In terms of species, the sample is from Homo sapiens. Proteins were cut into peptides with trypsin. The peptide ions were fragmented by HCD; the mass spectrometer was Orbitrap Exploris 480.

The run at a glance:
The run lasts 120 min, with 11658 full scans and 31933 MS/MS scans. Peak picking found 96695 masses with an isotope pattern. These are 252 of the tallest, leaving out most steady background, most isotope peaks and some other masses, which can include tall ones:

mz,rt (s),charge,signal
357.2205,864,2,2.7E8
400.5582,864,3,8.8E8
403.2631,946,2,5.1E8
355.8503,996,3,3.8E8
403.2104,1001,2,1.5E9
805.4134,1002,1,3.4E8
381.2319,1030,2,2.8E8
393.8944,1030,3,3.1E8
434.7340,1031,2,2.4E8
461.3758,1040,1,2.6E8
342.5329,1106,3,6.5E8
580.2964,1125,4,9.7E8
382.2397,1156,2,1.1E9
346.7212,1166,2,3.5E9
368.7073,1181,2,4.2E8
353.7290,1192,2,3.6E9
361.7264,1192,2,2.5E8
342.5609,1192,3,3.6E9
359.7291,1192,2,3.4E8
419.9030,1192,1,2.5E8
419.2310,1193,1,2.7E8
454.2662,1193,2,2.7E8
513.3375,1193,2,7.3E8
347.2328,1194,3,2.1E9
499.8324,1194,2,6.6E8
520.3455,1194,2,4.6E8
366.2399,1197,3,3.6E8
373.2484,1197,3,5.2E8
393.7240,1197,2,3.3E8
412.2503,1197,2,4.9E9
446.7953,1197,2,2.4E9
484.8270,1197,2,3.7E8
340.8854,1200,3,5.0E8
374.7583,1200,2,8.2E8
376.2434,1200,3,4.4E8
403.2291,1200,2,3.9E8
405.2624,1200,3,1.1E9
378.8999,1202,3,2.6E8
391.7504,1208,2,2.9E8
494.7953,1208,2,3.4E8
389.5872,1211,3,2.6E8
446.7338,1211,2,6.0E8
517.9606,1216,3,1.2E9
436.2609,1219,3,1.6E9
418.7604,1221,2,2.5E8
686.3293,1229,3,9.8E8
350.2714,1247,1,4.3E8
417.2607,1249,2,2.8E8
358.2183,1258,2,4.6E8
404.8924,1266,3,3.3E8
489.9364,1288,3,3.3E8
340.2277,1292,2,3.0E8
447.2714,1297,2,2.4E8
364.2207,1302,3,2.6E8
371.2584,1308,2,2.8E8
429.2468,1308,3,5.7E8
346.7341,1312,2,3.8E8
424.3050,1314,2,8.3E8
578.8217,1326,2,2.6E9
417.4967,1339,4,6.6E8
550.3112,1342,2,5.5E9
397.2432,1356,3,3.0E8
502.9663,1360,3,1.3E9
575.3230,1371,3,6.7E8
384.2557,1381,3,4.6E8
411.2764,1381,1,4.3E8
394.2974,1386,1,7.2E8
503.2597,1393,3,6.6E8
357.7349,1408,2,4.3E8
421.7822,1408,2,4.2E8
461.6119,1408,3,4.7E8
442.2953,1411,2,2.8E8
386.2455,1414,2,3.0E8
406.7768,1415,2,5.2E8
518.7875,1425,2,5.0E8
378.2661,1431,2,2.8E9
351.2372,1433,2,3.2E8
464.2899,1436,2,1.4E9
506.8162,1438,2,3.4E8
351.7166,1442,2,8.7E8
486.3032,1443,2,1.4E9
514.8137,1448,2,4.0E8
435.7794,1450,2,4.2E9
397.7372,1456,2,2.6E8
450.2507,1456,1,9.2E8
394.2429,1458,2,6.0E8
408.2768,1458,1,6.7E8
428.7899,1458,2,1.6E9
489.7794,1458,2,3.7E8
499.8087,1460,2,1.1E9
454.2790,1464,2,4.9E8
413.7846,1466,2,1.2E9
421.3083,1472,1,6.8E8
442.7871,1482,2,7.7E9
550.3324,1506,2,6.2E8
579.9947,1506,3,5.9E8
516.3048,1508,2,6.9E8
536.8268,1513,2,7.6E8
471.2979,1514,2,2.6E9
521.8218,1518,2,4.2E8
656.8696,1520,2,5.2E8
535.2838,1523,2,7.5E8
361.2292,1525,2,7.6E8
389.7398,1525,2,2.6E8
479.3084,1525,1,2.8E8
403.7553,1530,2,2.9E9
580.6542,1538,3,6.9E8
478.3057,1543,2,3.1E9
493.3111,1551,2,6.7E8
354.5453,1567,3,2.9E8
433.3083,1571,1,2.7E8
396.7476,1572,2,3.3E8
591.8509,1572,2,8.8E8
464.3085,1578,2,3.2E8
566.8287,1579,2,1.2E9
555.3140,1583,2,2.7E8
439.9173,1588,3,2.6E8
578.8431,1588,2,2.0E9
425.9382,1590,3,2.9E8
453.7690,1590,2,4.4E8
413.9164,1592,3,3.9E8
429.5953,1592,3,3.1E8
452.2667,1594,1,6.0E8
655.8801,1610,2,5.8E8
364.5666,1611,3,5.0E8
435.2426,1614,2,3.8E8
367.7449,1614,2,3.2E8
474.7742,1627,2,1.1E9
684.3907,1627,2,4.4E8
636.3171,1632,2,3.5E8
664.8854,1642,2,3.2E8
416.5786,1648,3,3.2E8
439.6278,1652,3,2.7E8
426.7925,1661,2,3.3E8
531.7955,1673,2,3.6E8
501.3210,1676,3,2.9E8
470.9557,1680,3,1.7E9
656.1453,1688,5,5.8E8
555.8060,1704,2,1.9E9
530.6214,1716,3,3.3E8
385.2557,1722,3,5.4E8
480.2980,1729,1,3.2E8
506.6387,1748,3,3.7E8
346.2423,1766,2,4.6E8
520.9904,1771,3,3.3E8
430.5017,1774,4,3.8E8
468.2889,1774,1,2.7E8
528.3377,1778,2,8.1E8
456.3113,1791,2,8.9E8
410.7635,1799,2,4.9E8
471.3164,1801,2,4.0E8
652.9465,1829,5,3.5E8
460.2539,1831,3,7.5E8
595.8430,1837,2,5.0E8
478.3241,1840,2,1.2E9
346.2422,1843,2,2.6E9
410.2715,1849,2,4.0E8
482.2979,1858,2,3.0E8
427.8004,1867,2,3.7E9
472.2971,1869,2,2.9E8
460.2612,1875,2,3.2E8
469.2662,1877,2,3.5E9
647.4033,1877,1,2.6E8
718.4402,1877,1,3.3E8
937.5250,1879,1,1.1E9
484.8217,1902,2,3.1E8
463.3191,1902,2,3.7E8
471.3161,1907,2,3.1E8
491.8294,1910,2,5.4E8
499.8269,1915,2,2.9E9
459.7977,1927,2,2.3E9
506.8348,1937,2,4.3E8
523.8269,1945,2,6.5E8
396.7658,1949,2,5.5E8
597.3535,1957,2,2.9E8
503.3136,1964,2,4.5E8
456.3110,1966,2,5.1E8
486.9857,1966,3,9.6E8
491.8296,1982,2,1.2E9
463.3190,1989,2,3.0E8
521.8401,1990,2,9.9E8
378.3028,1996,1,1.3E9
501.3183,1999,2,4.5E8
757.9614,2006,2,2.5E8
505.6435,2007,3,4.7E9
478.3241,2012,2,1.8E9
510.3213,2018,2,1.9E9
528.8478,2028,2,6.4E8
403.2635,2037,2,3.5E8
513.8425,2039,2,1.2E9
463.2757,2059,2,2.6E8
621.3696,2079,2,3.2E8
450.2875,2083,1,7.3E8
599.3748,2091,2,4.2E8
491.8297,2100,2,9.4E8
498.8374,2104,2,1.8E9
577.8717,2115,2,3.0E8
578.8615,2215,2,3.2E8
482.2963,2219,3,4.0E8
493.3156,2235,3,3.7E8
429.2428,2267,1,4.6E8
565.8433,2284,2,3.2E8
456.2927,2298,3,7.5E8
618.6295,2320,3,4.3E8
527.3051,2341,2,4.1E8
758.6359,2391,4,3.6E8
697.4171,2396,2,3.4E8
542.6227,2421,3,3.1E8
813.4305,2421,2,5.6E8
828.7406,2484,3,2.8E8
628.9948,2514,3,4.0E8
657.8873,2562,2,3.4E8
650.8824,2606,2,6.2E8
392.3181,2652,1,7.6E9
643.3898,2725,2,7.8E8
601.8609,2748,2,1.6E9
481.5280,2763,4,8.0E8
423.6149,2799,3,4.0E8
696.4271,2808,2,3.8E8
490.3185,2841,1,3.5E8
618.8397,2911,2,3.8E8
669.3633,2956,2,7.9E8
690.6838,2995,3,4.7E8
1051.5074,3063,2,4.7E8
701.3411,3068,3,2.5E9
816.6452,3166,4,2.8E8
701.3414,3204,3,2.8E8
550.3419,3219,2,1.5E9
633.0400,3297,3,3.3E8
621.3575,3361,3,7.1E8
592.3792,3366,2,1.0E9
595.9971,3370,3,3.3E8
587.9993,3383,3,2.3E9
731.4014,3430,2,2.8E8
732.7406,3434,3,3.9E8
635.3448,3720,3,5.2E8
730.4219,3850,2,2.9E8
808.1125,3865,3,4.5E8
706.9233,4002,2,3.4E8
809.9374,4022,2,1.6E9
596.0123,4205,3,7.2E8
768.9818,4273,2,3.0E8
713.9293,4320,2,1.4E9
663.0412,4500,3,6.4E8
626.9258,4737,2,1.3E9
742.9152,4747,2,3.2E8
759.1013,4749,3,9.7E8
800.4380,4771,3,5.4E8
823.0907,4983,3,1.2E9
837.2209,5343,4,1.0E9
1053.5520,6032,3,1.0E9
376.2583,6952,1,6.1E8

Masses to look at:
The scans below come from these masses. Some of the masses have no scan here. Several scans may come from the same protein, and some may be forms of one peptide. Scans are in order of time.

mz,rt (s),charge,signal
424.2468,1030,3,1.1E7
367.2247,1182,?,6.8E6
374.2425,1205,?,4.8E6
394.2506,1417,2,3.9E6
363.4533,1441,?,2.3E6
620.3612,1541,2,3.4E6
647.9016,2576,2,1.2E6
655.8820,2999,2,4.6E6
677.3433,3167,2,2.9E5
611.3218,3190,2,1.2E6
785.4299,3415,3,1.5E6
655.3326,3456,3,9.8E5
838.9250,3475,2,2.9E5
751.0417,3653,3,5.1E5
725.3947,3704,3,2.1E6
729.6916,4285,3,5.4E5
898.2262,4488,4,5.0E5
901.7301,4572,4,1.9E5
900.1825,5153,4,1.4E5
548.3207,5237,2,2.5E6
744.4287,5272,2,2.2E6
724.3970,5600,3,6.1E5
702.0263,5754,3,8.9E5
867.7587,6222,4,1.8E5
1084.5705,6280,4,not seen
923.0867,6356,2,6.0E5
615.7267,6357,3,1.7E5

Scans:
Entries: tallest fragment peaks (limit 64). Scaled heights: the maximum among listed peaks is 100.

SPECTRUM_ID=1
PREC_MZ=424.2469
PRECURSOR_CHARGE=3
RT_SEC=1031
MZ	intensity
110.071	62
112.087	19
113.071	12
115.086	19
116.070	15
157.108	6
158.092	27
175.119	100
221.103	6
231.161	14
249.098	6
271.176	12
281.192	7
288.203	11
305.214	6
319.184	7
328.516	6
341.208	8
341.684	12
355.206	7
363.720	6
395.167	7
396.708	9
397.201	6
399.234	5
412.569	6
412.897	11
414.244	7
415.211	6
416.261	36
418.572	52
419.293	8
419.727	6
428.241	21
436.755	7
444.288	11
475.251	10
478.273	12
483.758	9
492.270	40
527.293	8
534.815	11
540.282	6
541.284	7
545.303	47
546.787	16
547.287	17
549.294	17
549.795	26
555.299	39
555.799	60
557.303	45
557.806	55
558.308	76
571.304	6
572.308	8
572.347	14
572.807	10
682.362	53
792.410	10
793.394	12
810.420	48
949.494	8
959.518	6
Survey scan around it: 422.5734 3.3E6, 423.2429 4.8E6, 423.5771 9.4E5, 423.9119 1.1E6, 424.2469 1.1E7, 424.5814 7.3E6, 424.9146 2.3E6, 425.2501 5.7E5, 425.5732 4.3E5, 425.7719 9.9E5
Assigned peaks: 110.071 [H immonium] | 112.087 [R-NH3 immonium] | 157.108 [y1-H2O] | 158.092 [y1-NH3] | 175.119 [y1] | 231.161 [b1^2+] | 271.176 [y2-NH3] | 288.203 [y2] | 305.214 [whole tag] | 341.684 [y5^2+] | 355.206 [b3-NH3^2+] | 363.720 [b3^2+] | 395.167 [int QHE] | 396.708 [y6-H2O^2+] | 397.201 [y6-NH3^2+] | 399.234 [y3-NH3] | 416.261 [y3] | 418.572 [parent-NH3^3+] | 419.727 [b4-NH3^2+] | 428.241 [b4^2+] | 483.758 [b5-NH3^2+] | 492.270 [b5^2+] | 527.293 [y4-H2O] | 545.303 [y4] | 572.347 [b2-NH3] | 682.362 [y5] | 792.410 [y6-H2O] | 793.394 [y6-NH3] | 810.420 [y6]
What it could be:
1. (+304.21)-RQHEQLR | 99%
Source protein: Cytoplasmic dynein 1 heavy chain 1 (DYNC1H1, Q14204)

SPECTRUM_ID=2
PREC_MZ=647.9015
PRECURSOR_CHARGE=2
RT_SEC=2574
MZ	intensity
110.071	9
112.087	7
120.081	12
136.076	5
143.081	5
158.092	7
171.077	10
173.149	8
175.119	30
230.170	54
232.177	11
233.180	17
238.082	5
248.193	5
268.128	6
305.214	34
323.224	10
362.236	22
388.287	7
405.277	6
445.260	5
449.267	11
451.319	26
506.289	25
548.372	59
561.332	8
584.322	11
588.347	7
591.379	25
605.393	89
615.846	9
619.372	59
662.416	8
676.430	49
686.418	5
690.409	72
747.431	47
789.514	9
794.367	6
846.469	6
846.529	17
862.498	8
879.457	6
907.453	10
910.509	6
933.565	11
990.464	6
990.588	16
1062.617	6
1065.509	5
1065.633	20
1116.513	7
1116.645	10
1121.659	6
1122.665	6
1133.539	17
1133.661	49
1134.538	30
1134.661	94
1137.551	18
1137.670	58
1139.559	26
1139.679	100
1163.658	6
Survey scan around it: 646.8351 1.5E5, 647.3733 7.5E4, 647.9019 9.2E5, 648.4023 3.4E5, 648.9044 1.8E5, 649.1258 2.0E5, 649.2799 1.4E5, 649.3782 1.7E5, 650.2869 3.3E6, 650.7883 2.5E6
Assigned peaks: 305.214 [whole tag] | 362.236 [b1] | 449.267 [b2] | 451.319 [y1] | 506.289 [b3] | 548.372 [y2] | 591.379 [a4] | 605.393 [y3] | 619.372 [b4] | 662.416 [a5] | 676.430 [y4] | 690.409 [b5] | 747.431 [b6] | 789.514 [y5] | 846.529 [y6] | 933.565 [y7]
What it could be:
1. (+304.21)-GSGLAGPK(+304.21) | 99%
Source protein: Actin-binding protein WASF2 (WASF2, Q9Y6W5)

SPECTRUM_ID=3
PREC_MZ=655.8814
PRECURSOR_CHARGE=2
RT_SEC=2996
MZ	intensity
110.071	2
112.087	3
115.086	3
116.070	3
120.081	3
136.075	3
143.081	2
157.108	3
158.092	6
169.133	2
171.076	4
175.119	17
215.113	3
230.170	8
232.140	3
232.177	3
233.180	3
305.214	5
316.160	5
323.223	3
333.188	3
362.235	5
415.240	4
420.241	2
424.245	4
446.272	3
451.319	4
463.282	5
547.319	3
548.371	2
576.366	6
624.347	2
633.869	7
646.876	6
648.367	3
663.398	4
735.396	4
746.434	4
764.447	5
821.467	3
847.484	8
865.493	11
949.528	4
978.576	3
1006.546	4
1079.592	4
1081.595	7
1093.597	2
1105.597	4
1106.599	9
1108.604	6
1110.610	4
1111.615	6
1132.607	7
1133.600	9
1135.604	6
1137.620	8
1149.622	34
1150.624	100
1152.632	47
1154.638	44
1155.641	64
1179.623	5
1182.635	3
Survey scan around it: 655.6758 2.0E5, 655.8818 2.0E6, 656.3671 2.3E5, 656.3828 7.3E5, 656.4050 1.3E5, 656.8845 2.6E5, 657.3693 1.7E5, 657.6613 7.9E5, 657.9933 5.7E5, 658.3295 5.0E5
Assigned peaks: 112.087 [R-NH3 immonium] | 157.108 [y1-H2O] | 158.092 [y1-NH3] | 175.119 [y1] | 215.113 [y2-NH3] | 232.140 [y2] | 305.214 [whole tag] | 316.160 [y3-NH3] | 333.188 [y3] | 362.235 [b1] | 446.272 [y4] | 463.282 [b2] | 547.319 [y5] | 548.371 [a3] | 576.366 [b3] | 646.876 [parent-H2O^2+] | 648.367 [y6] | 663.398 [b4] | 735.396 [y7] | 746.434 [b5-H2O] | 764.447 [b5] | 847.484 [b6-H2O] | 865.493 [b6] | 949.528 [y9] | 978.576 [b7]
What it could be:
1. (+304.21)-GTLSTTITGR | 99%
Source protein: Apolipoprotein(a) (LPA, P08519)

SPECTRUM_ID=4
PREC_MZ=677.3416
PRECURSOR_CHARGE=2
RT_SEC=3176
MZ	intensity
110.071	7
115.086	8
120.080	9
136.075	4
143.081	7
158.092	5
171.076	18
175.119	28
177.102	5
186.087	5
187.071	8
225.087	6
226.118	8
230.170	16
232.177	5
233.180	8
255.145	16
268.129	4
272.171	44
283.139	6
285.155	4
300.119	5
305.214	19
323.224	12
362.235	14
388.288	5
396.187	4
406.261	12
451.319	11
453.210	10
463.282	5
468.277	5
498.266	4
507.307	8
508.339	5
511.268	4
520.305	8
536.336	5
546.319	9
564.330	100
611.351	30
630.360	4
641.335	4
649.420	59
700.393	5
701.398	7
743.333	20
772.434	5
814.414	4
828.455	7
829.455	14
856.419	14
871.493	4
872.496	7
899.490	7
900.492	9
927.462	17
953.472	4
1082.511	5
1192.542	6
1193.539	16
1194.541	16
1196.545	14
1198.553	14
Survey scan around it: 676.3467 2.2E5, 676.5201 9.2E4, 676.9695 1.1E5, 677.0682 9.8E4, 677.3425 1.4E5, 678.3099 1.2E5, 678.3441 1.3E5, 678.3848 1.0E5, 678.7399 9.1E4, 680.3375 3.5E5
Assigned peaks: 136.075 [Y immonium] | 158.092 [y1-NH3] | 175.119 [y1] | 255.145 [y2-NH3] | 272.171 [y2] | 305.214 [whole tag] | 468.277 [b1] | 498.266 [y4] | 611.351 [y5] | 743.333 [b3] | 856.419 [b4] | 953.472 [b5] | 1082.511 [b6]
What it could be:
1. (+304.21)-YC(+57.02)DLPEPR | 99%
Source protein: Serotransferrin (TF, P02787)

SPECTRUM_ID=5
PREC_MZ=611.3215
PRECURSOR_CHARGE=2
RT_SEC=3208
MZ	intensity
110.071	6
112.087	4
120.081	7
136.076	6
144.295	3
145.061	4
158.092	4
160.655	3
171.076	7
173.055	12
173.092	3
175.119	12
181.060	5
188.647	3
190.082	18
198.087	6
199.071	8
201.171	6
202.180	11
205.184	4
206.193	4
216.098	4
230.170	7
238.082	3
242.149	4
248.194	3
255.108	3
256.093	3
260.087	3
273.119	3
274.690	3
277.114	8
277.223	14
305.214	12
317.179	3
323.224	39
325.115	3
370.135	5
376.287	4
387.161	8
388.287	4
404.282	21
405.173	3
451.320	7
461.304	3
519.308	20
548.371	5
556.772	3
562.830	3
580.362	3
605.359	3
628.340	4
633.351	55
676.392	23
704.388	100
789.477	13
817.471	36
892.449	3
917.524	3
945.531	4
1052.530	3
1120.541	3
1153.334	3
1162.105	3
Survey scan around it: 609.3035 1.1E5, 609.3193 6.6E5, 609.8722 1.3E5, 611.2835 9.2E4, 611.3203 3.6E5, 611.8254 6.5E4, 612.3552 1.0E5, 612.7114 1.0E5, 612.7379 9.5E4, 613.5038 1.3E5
Assigned peaks: 145.061 [int SG] | 173.055 [y2-NH3] | 190.082 [y2] | 198.087 [int QS-H2O] | 216.098 [int QS] | 242.149 [int LQ] | 255.108 [int QSG-H2O] | 260.087 [y3-NH3] | 273.119 [int QSG] | 277.114 [y3] | 305.214 [whole tag] | 376.287 [a1] | 387.161 [y4-H2O] | 404.282 [b1] | 405.173 [y4] | 519.308 [b2] | 605.359 [a3] | 633.351 [b3] | 676.392 [a4] | 704.388 [b4] | 789.477 [a5] | 817.471 [b5] | 945.531 [b6]
What it could be:
1. (+304.21)-VDNALQSGN | 99%
Source protein: Immunoglobulin kappa light chain (P0DOX7) (or a close relative)

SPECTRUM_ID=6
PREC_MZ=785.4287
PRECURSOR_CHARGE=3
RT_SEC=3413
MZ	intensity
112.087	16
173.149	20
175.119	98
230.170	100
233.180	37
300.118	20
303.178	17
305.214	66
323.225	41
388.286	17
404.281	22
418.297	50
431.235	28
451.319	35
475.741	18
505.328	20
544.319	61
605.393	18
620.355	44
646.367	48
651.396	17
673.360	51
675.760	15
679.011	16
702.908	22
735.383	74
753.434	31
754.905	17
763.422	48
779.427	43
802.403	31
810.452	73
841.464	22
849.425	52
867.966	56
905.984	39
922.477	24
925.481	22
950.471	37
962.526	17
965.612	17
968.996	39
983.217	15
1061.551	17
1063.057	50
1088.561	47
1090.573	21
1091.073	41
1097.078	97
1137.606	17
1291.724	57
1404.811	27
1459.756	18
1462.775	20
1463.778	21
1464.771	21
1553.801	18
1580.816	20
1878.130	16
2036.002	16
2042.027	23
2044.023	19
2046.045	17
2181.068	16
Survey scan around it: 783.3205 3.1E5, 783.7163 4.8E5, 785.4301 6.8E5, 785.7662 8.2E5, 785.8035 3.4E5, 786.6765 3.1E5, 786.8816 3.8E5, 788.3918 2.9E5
Assigned peaks: 112.087 [R-NH3 immonium] | 175.119 [y1] | 303.178 [y2] | 305.214 [whole tag] | 418.297 [b1] | 431.235 [y3] | 505.328 [b2] | 544.319 [y4] | 620.355 [b3] | 646.367 [y8^2+] | 673.360 [y5] | 702.908 [y9^2+] | 735.383 [b4] | 753.434 [y10^2+] | 779.427 [parent-H2O^3+] | 802.403 [y6] | 810.452 [y11^2+] | 841.464 [b10^2+] | 849.425 [b5] | 867.966 [y12^2+] | 905.984 [b11^2+] | 922.477 [a6] | 925.481 [y13^2+] | 950.471 [b6] | 962.526 [b12^2+] | 968.996 [y14^2+] | 1291.724 [y8] | 1404.811 [y9]
What it could be:
1. (+304.21)-LSDDNTIGK(+304.21)EEIQQR | 99%
Source protein: Spectrin alpha chain, non-erythrocytic 1 (SPTAN1, Q13813)

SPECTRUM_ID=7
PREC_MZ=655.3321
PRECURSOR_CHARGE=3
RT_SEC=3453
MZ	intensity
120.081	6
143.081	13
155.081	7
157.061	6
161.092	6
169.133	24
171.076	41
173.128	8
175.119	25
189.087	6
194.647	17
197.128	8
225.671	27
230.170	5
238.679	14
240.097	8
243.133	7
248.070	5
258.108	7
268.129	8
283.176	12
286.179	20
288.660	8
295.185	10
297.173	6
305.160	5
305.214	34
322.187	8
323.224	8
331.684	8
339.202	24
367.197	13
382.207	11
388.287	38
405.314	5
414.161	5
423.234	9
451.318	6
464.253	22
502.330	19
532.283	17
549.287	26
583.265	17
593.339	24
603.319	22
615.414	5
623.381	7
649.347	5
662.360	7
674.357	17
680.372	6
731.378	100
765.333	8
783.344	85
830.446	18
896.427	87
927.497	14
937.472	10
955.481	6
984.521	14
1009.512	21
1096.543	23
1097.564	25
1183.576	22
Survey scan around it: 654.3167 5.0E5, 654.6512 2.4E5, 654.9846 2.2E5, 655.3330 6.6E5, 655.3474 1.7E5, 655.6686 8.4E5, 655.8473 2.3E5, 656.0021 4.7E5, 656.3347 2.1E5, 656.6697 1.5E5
Assigned peaks: 120.081 [F immonium] | 175.119 [y1] | 288.660 [b2-NH3^2+] | 297.173 [b2^2+] | 305.160 [y2-NH3] | 305.214 [whole tag] | 322.187 [y2] | 331.684 [b3-H2O^2+] | 382.207 [b4-H2O^2+] | 405.314 [a1] | 423.234 [y3] | 583.265 [y4] | 593.339 [b2] | 662.360 [b3-H2O] | 680.372 [b3] | 765.333 [y6-H2O] | 783.344 [y6] | 896.427 [y7] | 937.472 [b6-H2O] | 955.481 [b6] | 1009.512 [y8] | 1096.543 [y9] | 1183.576 [y10]
What it could be:
1. K(+304.21)C(+57.02)STSSLLEAC(+57.02)TFR | 80%
2. (+304.21)-KC(+57.02)STSSLLEAC(+57.02)TFR | 15%
Source protein: Serotransferrin (TF, P02787)

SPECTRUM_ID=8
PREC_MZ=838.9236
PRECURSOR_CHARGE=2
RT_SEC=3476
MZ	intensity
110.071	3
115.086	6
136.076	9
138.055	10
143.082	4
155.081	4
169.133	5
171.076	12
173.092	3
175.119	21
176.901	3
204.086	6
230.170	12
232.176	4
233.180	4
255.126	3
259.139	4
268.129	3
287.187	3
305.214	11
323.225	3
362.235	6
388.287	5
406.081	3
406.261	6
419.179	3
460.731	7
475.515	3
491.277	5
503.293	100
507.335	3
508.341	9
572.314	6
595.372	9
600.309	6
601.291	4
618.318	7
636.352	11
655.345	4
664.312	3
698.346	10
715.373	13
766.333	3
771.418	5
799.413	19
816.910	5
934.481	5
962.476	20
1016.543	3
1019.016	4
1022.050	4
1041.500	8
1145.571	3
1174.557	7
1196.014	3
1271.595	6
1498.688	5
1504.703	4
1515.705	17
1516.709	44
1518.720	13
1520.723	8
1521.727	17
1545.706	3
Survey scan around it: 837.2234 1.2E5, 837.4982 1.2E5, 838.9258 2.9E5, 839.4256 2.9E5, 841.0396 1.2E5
Assigned peaks: 136.076 [Y immonium] | 175.119 [y1] | 259.139 [y2-NH3] | 305.214 [whole tag] | 406.261 [b1] | 503.293 [y5] | 600.309 [y6-H2O] | 601.291 [y6-NH3] | 618.318 [y6] | 636.352 [b3] | 698.346 [y7-NH3] | 715.373 [y7] | 771.418 [a4] | 799.413 [b4] | 934.481 [a5] | 962.476 [b5] | 1041.500 [y9] | 1174.557 [b7] | 1271.595 [y11]
What it could be:
1. (+304.21)-TTEYYPN(+0.98)GGLTR | 99%
Source protein: Apolipoprotein(a) (LPA, P08519)

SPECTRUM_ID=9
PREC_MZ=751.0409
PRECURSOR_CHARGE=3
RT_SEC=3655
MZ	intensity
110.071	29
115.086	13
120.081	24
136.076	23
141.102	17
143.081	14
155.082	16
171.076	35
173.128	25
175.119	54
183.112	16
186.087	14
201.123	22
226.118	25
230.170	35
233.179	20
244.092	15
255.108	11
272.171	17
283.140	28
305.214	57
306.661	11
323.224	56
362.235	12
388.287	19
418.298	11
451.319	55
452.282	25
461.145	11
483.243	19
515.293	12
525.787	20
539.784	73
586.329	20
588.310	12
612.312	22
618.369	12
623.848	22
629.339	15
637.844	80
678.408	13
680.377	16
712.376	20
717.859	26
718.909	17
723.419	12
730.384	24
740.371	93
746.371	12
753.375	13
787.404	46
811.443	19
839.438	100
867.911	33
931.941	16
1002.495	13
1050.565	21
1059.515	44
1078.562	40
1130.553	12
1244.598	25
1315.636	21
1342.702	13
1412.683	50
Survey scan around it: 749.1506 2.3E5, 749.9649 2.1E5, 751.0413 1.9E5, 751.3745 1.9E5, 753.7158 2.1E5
Assigned peaks: 120.081 [F immonium] | 175.119 [y1] | 186.087 [int AGG] | 226.118 [int PAG] | 283.140 [int PAGG] | 305.214 [whole tag] | 452.282 [b1] | 586.329 [y6] | 612.312 [b2] | 712.376 [a3] | 730.384 [y8] | 740.371 [b3] | 787.404 [y9] | 811.443 [a4] | 839.438 [b4] | 1002.495 [y12] | 1059.515 [y13] | 1130.553 [y14] | 1244.598 [y16] | 1315.636 [y17] | 1412.683 [y18]
What it could be:
1. (+304.21)-FC(+57.02)QVPAGGAGGGTGGSGPGLSR | 99%
Source protein: Latent-transforming growth factor beta-binding protein 3 (LTBP3, Q9NS15)

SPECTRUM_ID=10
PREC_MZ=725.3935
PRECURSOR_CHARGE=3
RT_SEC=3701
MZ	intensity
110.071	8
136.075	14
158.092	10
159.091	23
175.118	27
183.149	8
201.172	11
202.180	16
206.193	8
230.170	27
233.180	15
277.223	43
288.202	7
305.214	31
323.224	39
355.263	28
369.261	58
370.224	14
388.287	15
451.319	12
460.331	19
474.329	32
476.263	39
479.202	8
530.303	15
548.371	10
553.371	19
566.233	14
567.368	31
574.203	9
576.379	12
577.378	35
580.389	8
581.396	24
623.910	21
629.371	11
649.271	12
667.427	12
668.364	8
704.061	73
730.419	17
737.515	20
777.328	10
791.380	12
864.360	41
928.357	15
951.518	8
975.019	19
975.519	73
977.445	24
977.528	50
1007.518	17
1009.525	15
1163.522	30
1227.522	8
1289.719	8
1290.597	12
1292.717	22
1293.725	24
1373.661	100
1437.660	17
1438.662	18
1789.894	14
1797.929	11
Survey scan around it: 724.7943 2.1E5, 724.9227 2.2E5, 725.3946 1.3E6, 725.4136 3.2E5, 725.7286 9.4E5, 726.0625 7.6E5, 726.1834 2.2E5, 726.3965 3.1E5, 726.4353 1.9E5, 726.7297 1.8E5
Assigned peaks: 158.092 [y1-NH3] | 159.091 [W immonium] | 175.118 [y1] | 305.214 [whole tag] | 369.261 [b1^2+] | 474.329 [b3^2+] | 479.202 [y4] | 566.233 [y5] | 567.368 [b4^2+] | 623.910 [b5^2+] | 649.271 [y6-CH4SO] | 667.427 [b6^2+] | 704.061 [parent-CH4SO^3+] | 737.515 [b1] | 777.328 [y7-CH4SO] | 864.360 [y8-CH4SO] | 928.357 [y8] | 977.445 [y9-CH4SO] | 1163.522 [y10-CH4SO] | 1227.522 [y10] | 1373.661 [y12-CH4SO] | 1437.660 [y12] | 1438.662 [y12 isotope]
What it could be:
1. (+304.21)-K(+304.21)PIWLSQM(+15.99)SC(+57.02)SGR | 99%
Source protein: CD5 antigen-like (CD5L, O43866)

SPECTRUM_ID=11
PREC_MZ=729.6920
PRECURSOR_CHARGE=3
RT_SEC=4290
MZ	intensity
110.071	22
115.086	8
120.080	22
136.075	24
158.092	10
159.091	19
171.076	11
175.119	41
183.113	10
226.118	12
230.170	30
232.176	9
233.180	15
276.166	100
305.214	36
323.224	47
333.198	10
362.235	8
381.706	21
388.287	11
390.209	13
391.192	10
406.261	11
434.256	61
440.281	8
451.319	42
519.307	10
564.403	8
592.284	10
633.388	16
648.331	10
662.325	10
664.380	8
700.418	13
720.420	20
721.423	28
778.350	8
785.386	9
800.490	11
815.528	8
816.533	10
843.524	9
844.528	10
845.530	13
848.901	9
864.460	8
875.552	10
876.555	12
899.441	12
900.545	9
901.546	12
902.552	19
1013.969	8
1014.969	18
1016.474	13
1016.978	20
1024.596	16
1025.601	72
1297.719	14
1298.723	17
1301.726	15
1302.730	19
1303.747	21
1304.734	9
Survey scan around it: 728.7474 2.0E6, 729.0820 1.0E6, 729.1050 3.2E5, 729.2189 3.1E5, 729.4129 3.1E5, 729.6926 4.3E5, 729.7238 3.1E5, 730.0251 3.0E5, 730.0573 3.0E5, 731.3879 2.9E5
Assigned peaks: 136.075 [Y immonium] | 158.092 [y1-NH3] | 175.119 [y1] | 276.166 [y2] | 305.214 [whole tag] | 381.706 [b4^2+] | 390.209 [y3] | 592.284 [b7^2+] | 778.350 [y6] | 785.386 [b10^2+] | 848.901 [y13^2+] | 899.441 [b12^2+]
What it could be:
1. (+304.21)-ADRDQ(+0.98)YELLC(+57.02)LDNTR | 90%
Source protein: Serotransferrin (TF, P02787)

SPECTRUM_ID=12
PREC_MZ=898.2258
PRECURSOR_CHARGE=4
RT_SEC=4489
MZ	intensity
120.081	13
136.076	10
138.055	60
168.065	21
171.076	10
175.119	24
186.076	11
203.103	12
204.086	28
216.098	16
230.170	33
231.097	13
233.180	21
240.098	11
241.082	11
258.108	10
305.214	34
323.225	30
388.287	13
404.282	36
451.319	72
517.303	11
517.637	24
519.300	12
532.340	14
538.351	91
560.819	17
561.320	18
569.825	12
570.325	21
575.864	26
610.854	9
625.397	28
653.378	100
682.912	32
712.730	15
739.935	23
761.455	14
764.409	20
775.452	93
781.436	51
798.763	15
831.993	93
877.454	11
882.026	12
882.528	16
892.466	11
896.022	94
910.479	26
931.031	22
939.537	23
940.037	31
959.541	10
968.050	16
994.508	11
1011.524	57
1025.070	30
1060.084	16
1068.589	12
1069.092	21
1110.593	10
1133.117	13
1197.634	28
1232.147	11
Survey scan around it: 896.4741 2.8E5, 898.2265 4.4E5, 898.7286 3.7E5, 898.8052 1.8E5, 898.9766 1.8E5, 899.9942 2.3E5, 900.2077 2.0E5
Assigned peaks: 203.103 [int TE-CO] | 216.098 [int QS] | 231.097 [int TE] | 240.098 [int QE-H2O] | 258.108 [int QE] | 305.214 [whole tag] | 404.282 [b1] | 451.319 [y1] | 532.340 [b2] | 538.351 [y2] | 575.864 [b4^2+] | 625.397 [b5^2+] | 653.378 [y3] | 682.912 [b6^2+] | 739.935 [b7^2+] | 764.409 [y4-NH3] | 775.452 [b8^2+] | 781.436 [y4] | 831.993 [b9^2+] | 892.466 [y5-H2O] | 896.022 [b10^2+] | 910.479 [y5] | 931.031 [b11-NH3^2+] | 939.537 [b11^2+] | 940.037 [b11^2+ isotope] | 959.541 [b12-NH3^2+] | 968.050 [b12^2+] | 994.508 [y6-NH3] | 1011.524 [y6] | 1025.070 [b13^2+] | 1068.589 [b14^2+] | 1069.092 [b14^2+ isotope] | 1110.593 [y7] | 1197.634 [y8] | 1232.147 [b17-NH3^2+]
What it could be:
1. (+304.21)-VQWK(+304.21)VDNALQSGNSQESVTEQDSK(+304.21) | 99%
Source protein: Immunoglobulin kappa light chain (P0DOX7) (or a close relative)

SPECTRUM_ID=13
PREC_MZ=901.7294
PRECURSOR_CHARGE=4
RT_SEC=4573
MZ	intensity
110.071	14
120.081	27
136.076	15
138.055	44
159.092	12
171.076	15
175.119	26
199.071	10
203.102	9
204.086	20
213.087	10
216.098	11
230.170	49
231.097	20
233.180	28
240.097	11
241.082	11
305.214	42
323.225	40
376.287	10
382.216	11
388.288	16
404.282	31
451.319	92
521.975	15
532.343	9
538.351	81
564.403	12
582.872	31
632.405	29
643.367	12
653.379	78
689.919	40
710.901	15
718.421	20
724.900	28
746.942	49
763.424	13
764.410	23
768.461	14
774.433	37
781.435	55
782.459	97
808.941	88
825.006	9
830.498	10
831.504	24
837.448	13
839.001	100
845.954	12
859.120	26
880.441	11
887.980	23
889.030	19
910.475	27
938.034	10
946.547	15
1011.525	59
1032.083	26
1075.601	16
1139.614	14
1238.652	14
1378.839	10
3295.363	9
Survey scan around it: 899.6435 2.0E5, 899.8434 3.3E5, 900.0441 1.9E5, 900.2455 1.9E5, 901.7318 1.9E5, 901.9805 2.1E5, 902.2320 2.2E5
Assigned peaks: none made
What it could be: unknown

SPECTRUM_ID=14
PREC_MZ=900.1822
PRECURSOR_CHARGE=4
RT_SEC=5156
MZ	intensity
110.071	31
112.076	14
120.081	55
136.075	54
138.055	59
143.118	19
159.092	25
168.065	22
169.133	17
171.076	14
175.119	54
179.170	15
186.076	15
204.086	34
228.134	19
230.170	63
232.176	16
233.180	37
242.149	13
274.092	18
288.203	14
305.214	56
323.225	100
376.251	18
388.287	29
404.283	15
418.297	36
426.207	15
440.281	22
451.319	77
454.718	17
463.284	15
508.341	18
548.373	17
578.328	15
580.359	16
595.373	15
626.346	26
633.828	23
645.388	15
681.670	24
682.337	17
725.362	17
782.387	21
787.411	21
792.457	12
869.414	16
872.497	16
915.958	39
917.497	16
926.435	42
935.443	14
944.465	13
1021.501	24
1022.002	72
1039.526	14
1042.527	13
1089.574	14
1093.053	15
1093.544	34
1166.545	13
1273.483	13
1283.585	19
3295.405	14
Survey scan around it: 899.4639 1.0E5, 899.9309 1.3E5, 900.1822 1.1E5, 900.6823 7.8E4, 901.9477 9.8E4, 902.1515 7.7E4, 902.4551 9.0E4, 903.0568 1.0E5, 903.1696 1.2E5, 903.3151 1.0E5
Assigned peaks: 120.081 [F immonium] | 136.075 [Y immonium] | 175.119 [y1] | 305.214 [whole tag] | 418.297 [b1] | 578.328 [b2] | 725.362 [b3] | 782.387 [b4] | 869.414 [b5] | 915.958 [y13^2+] | 926.435 [b6] | 1021.501 [y15^2+] | 1022.002 [y15^2+ isotope] | 1039.526 [b7] | 1089.574 [b8-CH4SO] | 1283.585 [y11]
What it could be:
1. (+304.21)-LC(+57.02)M(+15.99)GSGLNLC(+57.02)EPNN(+0.98)K(+304.21)EGYYGYTGAFR via the M+1 peak | 70%
2. (+304.21)-LC(+57.02)M(+15.99)GSGLNLC(+57.02)EPN(+0.98)NK(+304.21)EGYYGYTGAFR via the M+1 peak | 15%
Source protein: Serotransferrin (TF, P02787)

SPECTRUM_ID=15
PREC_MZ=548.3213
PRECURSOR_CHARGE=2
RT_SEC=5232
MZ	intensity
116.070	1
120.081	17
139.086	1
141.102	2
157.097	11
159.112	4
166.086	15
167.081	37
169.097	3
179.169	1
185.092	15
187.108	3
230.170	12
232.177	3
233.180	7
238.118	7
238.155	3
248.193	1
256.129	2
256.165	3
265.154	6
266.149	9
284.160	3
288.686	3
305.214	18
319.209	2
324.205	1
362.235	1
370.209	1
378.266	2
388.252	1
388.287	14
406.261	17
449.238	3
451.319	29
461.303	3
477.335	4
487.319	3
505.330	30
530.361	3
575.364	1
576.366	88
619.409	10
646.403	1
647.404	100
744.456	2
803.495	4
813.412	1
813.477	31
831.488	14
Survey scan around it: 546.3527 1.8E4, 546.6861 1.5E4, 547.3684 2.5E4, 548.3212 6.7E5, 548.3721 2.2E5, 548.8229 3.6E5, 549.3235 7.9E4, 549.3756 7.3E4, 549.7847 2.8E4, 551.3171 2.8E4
Assigned peaks: 120.081 [F immonium] | 141.102 [int AP-CO] | 157.097 [int PS-CO] | 159.112 [int SV-CO] | 166.086 [y1] | 167.081 [int PS-H2O] | 169.097 [int AP] | 185.092 [int PS] | 187.108 [int SV] | 238.118 [int APS-H2O] | 256.129 [int APS] | 265.154 [y2] | 266.149 [int PSV-H2O] | 284.160 [int PSV] | 305.214 [whole tag] | 378.266 [a1] | 406.261 [b1] | 449.238 [y4] | 477.335 [a2] | 487.319 [b2-H2O] | 505.330 [b2] | 576.366 [b3] | 619.409 [a4] | 647.404 [b4] | 744.456 [b5] | 803.495 [a6] | 813.477 [b6-H2O] | 831.488 [b6]
What it could be:
1. (+304.21)-TVAAPSVF | 99%
Source protein: Immunoglobulin kappa light chain (P0DOX7) (or a close relative)

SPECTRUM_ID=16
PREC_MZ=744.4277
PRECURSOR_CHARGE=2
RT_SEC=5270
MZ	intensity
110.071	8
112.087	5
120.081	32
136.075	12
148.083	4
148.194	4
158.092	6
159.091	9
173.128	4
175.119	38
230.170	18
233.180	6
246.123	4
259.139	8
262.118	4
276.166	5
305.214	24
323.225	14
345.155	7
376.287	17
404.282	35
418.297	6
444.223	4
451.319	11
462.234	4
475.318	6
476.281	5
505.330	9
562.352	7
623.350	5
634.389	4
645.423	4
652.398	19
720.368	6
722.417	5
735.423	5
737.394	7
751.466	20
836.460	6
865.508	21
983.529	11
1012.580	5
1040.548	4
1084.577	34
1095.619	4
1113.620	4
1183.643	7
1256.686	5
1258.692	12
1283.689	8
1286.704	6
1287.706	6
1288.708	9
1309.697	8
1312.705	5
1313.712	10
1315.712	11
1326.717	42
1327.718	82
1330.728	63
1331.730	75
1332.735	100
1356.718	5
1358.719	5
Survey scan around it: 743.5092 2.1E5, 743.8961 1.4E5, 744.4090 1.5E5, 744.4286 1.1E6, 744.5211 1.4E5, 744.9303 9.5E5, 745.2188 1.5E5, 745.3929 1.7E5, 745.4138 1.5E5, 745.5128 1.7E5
Assigned peaks: 112.087 [R-NH3 immonium] | 120.081 [F immonium] | 158.092 [y1-NH3] | 175.119 [y1] | 259.139 [y2-NH3] | 276.166 [y2] | 305.214 [whole tag] | 376.287 [a1] | 404.282 [b1] | 462.234 [int TFVN] | 476.281 [y4] | 505.330 [b2] | 623.350 [y5] | 634.389 [b3-H2O] | 652.398 [b3] | 720.368 [y6-NH3] | 735.423 [parent-H2O^2+] | 737.394 [y6] | 751.466 [b4] | 836.460 [y7] | 865.508 [b5] | 983.529 [y8] | 1012.580 [b6] | 1084.577 [y9] | 1095.619 [b7-H2O] | 1113.620 [b7]
What it could be:
1. (+304.21)-VTFVNFTVTR | 99%
Source protein: Cytoplasmic dynein 1 heavy chain 1 (DYNC1H1, Q14204)

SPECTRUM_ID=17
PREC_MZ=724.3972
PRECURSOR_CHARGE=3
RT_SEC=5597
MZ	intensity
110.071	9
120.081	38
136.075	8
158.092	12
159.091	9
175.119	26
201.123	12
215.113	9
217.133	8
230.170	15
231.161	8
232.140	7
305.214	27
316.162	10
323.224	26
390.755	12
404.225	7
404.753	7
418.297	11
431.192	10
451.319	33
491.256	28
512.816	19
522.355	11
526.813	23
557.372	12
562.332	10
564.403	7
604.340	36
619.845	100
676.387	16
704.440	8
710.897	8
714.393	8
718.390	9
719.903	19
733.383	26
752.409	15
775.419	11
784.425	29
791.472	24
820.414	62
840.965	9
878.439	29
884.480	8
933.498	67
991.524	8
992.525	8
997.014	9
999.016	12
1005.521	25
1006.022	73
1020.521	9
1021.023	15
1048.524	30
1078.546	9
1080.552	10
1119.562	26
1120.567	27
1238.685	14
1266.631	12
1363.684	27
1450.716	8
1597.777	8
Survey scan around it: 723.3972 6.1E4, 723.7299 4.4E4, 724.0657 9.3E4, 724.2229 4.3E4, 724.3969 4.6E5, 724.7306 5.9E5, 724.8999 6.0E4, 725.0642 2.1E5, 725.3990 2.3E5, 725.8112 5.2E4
Assigned peaks: 120.081 [F immonium] | 158.092 [y1-NH3] | 175.119 [y1] | 201.123 [int LS] | 215.113 [y2-NH3] | 231.161 [b1^2+] | 232.140 [y2] | 305.214 [whole tag] | 316.162 [y3-NH3] | 404.225 [y4] | 404.753 [b4^2+] | 431.192 [int PFAD] | 491.256 [y5] | 526.813 [b6^2+] | 557.372 [b2-NH3] | 562.332 [b7^2+] | 604.340 [y6] | 619.845 [b8^2+] | 676.387 [b9^2+] | 704.440 [b3-NH3] | 710.897 [b10-H2O^2+] | 718.390 [parent-H2O^3+] | 719.903 [b10^2+] | 733.383 [y7] | 775.419 [b11-H2O^2+] | 784.425 [b11^2+] | 791.472 [b4-NH3] | 820.414 [y8] | 840.965 [b12^2+] | 884.480 [b13^2+] | 933.498 [y9] | 1048.524 [y10] | 1119.562 [y11] | 1120.567 [y11 isotope] | 1238.685 [b8] | 1266.631 [y12] | 1363.684 [y13] | 1450.716 [y14] | 1597.777 [y15]
What it could be:
1. (+304.21)-RIFSPFADLSELSATGR | 99%
Source protein: Protein Z-dependent protease inhibitor (SERPINA10, Q9UK55)

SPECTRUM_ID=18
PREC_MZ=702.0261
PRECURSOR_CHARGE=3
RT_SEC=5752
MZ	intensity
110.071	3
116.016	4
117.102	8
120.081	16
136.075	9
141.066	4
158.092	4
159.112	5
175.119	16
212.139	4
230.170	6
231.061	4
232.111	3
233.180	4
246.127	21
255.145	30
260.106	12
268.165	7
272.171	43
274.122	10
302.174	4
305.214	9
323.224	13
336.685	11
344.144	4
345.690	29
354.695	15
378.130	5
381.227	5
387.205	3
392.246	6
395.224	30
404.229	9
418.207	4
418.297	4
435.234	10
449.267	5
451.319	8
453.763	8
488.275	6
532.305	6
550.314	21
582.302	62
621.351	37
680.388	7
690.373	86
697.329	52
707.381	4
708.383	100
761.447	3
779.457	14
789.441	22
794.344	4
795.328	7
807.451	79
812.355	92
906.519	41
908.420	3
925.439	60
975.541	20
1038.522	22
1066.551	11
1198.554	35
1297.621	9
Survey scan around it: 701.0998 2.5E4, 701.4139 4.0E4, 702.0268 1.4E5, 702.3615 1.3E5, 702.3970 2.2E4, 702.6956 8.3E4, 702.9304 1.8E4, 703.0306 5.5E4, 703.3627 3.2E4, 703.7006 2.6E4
Assigned peaks: 120.081 [F immonium] | 136.075 [Y immonium] | 158.092 [y1-NH3] | 175.119 [y1] | 231.061 [int N(+0.98)N(+0.98)] | 232.111 [int VC(+57.02)-CO] | 246.127 [int C(+57.02)L-CO] | 255.145 [y2-NH3] | 260.106 [int VC(+57.02)] | 272.171 [y2] | 274.122 [int C(+57.02)L] | 305.214 [whole tag] | 344.144 [int LN(+0.98)N(+0.98)] | 378.130 [int N(+0.98)N(+0.98)F] | 387.205 [int C(+57.02)LL] | 392.246 [b1] | 418.207 [y3-NH3] | 435.234 [y3] | 449.267 [b2] | 532.305 [b3-H2O] | 550.314 [b3] | 582.302 [y4] | 621.351 [b4] | 680.388 [a5] | 690.373 [b5-H2O] | 697.329 [y5] | 708.383 [b5] | 779.457 [a6] | 789.441 [b6-H2O] | 795.328 [y6-NH3] | 807.451 [b6] | 812.355 [y6] | 906.519 [b7] | 908.420 [y7-NH3] | 925.439 [y7] | 1038.522 [y8] | 1066.551 [b8] | 1198.554 [y9] | 1297.621 [y10]
What it could be:
1. (+304.21)-SGTASVVC(+57.02)LLN(+0.98)N(+0.98)FYPR | 99%
Source protein: Immunoglobulin kappa light chain (P0DOX7) (or a close relative)

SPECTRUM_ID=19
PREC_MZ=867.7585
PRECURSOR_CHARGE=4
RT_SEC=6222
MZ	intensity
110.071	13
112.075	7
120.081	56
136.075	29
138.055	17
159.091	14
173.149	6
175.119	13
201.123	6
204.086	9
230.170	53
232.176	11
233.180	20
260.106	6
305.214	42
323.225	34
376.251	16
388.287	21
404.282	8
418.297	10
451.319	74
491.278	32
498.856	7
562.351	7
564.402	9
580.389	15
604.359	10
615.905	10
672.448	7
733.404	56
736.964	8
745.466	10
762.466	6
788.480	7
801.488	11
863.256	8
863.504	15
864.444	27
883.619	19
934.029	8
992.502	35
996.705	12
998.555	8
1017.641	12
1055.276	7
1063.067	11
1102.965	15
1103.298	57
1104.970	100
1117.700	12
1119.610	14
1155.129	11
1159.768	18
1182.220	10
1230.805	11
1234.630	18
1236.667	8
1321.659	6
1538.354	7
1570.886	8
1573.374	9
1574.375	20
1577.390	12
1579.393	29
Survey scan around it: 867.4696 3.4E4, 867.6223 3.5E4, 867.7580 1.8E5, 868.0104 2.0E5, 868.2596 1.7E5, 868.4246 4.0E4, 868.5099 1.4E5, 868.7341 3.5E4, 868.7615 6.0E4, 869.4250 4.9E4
Assigned peaks: 136.075 [Y immonium] | 201.123 [int SL] | 260.106 [int MQ] | 305.214 [whole tag] | 376.251 [b1] | 451.319 [y1] | 491.278 [b2] | 498.856 [y3^2+] | 562.351 [int K(+304.21)E] | 580.389 [y4^2+] | 604.359 [b3] | 615.905 [y5^2+] | 672.448 [y6^2+] | 733.404 [b4] | 736.964 [y7^2+] | 745.466 [y11^3+] | 762.466 [int ESLK(+304.21)] | 788.480 [y12^3+] | 801.488 [y8^2+] | 863.256 [parent-H2O^4+] | 863.504 [parent-NH3^4+] | 864.444 [b5] | 883.619 [y2] | 934.029 [b11^2+] | 992.502 [b6] | 996.705 [y3] | 998.555 [b12^2+] | 1017.641 [y9^2+] | 1063.067 [b13^2+] | 1117.700 [y11^2+] | 1119.610 [b14^2+] | 1155.129 [b15^2+] | 1159.768 [y4] | 1182.220 [y12^2+] | 1230.805 [y5] | 1234.630 [b8] | 1236.667 [b16^2+] | 1321.659 [b9]
What it could be:
1. (+304.21)-ADLEMQIESLK(+304.21)EELAYLK(+304.21)K(+304.21) | 99%
Source protein: Keratin, type I cytoskeletal 14 (KRT14, P02533) (or a close relative), a common contaminant

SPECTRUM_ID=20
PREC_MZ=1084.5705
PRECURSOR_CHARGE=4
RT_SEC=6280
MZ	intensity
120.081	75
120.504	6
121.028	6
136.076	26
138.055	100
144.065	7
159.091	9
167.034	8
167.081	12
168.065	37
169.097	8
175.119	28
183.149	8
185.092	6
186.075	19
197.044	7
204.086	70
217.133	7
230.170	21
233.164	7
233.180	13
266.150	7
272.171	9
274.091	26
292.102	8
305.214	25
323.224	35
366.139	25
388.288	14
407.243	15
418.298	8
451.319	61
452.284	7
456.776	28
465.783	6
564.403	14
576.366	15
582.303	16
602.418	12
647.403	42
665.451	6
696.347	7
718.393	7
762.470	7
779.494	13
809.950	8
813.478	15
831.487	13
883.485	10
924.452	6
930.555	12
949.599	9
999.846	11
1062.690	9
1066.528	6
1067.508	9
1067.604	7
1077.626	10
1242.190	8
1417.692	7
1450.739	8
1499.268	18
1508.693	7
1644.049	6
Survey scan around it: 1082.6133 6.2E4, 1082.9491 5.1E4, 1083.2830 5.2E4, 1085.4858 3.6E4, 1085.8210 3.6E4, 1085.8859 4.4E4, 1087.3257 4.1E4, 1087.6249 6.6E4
Assigned peaks: 120.081 [F immonium] | 136.076 [Y immonium] | 175.119 [y1] | 272.171 [y2] | 305.214 [whole tag] | 576.366 [b3] | 582.303 [y4] | 647.403 [b4] | 696.347 [y5] | 813.478 [b6-H2O] | 831.487 [b6] | 924.452 [y7] | 930.555 [b7] | 999.846 [y24^3+] | 1077.626 [b8] | 1450.739 [y23^2+] | 1499.268 [y24^2+]
What it could be:
1. (+304.21)-TVAAPSVFIFPPSDEQLK(+304.21)SGTASVVC(+57.02)LLN(+0.98)NFYPR via the M+1 peak | 80%
Source protein: Immunoglobulin kappa light chain (P0DOX7) (or a close relative), if the peptide is right

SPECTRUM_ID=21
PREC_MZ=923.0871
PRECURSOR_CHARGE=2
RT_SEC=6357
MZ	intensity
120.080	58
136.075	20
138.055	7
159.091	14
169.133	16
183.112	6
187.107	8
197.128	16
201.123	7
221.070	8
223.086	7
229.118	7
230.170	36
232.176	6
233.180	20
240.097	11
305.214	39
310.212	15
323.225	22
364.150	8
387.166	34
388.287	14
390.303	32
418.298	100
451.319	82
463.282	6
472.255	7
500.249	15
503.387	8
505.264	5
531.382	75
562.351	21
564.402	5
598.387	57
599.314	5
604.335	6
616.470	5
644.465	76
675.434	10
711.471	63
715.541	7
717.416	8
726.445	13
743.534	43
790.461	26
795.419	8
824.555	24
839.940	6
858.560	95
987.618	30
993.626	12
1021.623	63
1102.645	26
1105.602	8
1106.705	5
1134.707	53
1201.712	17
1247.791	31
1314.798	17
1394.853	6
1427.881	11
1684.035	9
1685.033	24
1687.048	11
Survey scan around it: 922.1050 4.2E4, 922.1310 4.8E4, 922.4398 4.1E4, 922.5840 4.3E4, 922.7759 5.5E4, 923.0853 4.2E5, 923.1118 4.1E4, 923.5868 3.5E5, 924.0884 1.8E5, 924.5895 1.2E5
Assigned peaks: 120.080 [F immonium] | 136.075 [Y immonium] | 305.214 [whole tag] | 390.303 [a1] | 418.298 [b1] | 451.319 [y1] | 503.387 [a2] | 505.264 [int DYIL] | 531.382 [b2] | 598.387 [y2] | 616.470 [a3] | 644.465 [b3] | 711.471 [y3] | 715.541 [a4] | 743.534 [b4] | 824.555 [y4] | 858.560 [b5] | 987.618 [y5] | 993.626 [a6] | 1021.623 [b6] | 1102.645 [y6] | 1106.705 [a7] | 1134.707 [b7] | 1201.712 [y7] | 1247.791 [b8] | 1314.798 [y8] | 1394.853 [b9] | 1427.881 [y9]
What it could be:
1. (+304.21)-LILVDYILFK(+304.21) | 99%
Source protein: Protein Z-dependent protease inhibitor (SERPINA10, Q9UK55)

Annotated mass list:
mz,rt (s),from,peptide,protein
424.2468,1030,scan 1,(+304.21)-RQHEQLR,DYNC1H1
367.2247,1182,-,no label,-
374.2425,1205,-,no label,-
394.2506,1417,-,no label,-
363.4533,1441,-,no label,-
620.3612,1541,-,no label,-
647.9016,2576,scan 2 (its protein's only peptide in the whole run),(+304.21)-GSGLAGPK(+304.21),WASF2 (rests on one peptide)
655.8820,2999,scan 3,(+304.21)-GTLSTTITGR,LPA
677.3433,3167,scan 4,(+304.21)-YC(+57.02)DLPEPR,TF
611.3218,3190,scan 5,(+304.21)-VDNALQSGN,Immunoglobulin kappa light chain (P0DOX7) (or a close relative)
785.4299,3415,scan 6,(+304.21)-LSDDNTIGK(+304.21)EEIQQR,SPTAN1
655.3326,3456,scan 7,K(+304.21)C(+57.02)STSSLLEAC(+57.02)TFR (site uncertain),TF
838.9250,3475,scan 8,(+304.21)-TTEYYPN(+0.98)GGLTR,LPA
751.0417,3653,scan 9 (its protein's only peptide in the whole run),(+304.21)-FC(+57.02)QVPAGGAGGGTGGSGPGLSR,LTBP3 (rests on one peptide)
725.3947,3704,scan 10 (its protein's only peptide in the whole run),(+304.21)-K(+304.21)PIWLSQM(+15.99)SC(+57.02)SGR,CD5L (rests on one peptide)
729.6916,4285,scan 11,(+304.21)-ADRDQ(+0.98)YELLC(+57.02)LDNTR,TF
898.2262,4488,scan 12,(+304.21)-VQWK(+304.21)VDNALQSGNSQESVTEQDSK(+304.21),Immunoglobulin kappa light chain (P0DOX7) (or a close relative)
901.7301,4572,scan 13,no label,-
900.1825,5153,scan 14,(+304.21)-LC(+57.02)M(+15.99)GSGLNLC(+57.02)EPNN(+0.98)K(+304.21)EGYYGYTGAFR via the M+1 peak (uncertain),TF
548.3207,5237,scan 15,(+304.21)-TVAAPSVF,Immunoglobulin kappa light chain (P0DOX7) (or a close relative)
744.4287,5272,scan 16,(+304.21)-VTFVNFTVTR,DYNC1H1
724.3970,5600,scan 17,(+304.21)-RIFSPFADLSELSATGR,SERPINA10
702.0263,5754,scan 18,(+304.21)-SGTASVVC(+57.02)LLN(+0.98)N(+0.98)FYPR,Immunoglobulin kappa light chain (P0DOX7) (or a close relative)
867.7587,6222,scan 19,(+304.21)-ADLEMQIESLK(+304.21)EELAYLK(+304.21)K(+304.21),"KRT14 (or a close relative), a contaminant"
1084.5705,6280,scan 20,(+304.21)-TVAAPSVFIFPPSDEQLK(+304.21)SGTASVVC(+57.02)LLN(+0.98)NFYPR via the M+1 peak (uncertain),"Immunoglobulin kappa light chain (P0DOX7) (or a close relative), if the peptide is right"
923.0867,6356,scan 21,(+304.21)-LILVDYILFK(+304.21),SERPINA10
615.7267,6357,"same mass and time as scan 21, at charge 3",(+304.21)-LILVDYILFK(+304.21),SERPINA10

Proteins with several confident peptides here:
- Scans 1 and 16: 2 peptides of Cytoplasmic dynein 1 heavy chain 1 (DYNC1H1, Q14204). These scans cover residues 471-477 and 3696-3705 of its 4646 residues.
- Scans 3 and 8: 2 peptides of Apolipoprotein(a) (LPA, P08519). These scans cover residues 1203-1214 and 1398-1407 of its 2040 residues.
- Scans 4, 7, 11 and 14: 4 peptides of Serotransferrin (TF, P02787). These scans cover residues 155-162, 237-251, 516-541 and 683-696 of its 698 residues.
- Scans 5, 12, 15 and 18: 4 peptides of Immunoglobulin kappa light chain (P0DOX7). These scans cover residues 109-116, 127-142 and 146-169 of its 214 residues. Each could also come from a close relative. Scan 20 may belong here too.
- Scans 17 and 21: 2 peptides of Protein Z-dependent protease inhibitor (SERPINA10, Q9UK55). These scans cover residues 230-239 and 359-375 of its 444 residues.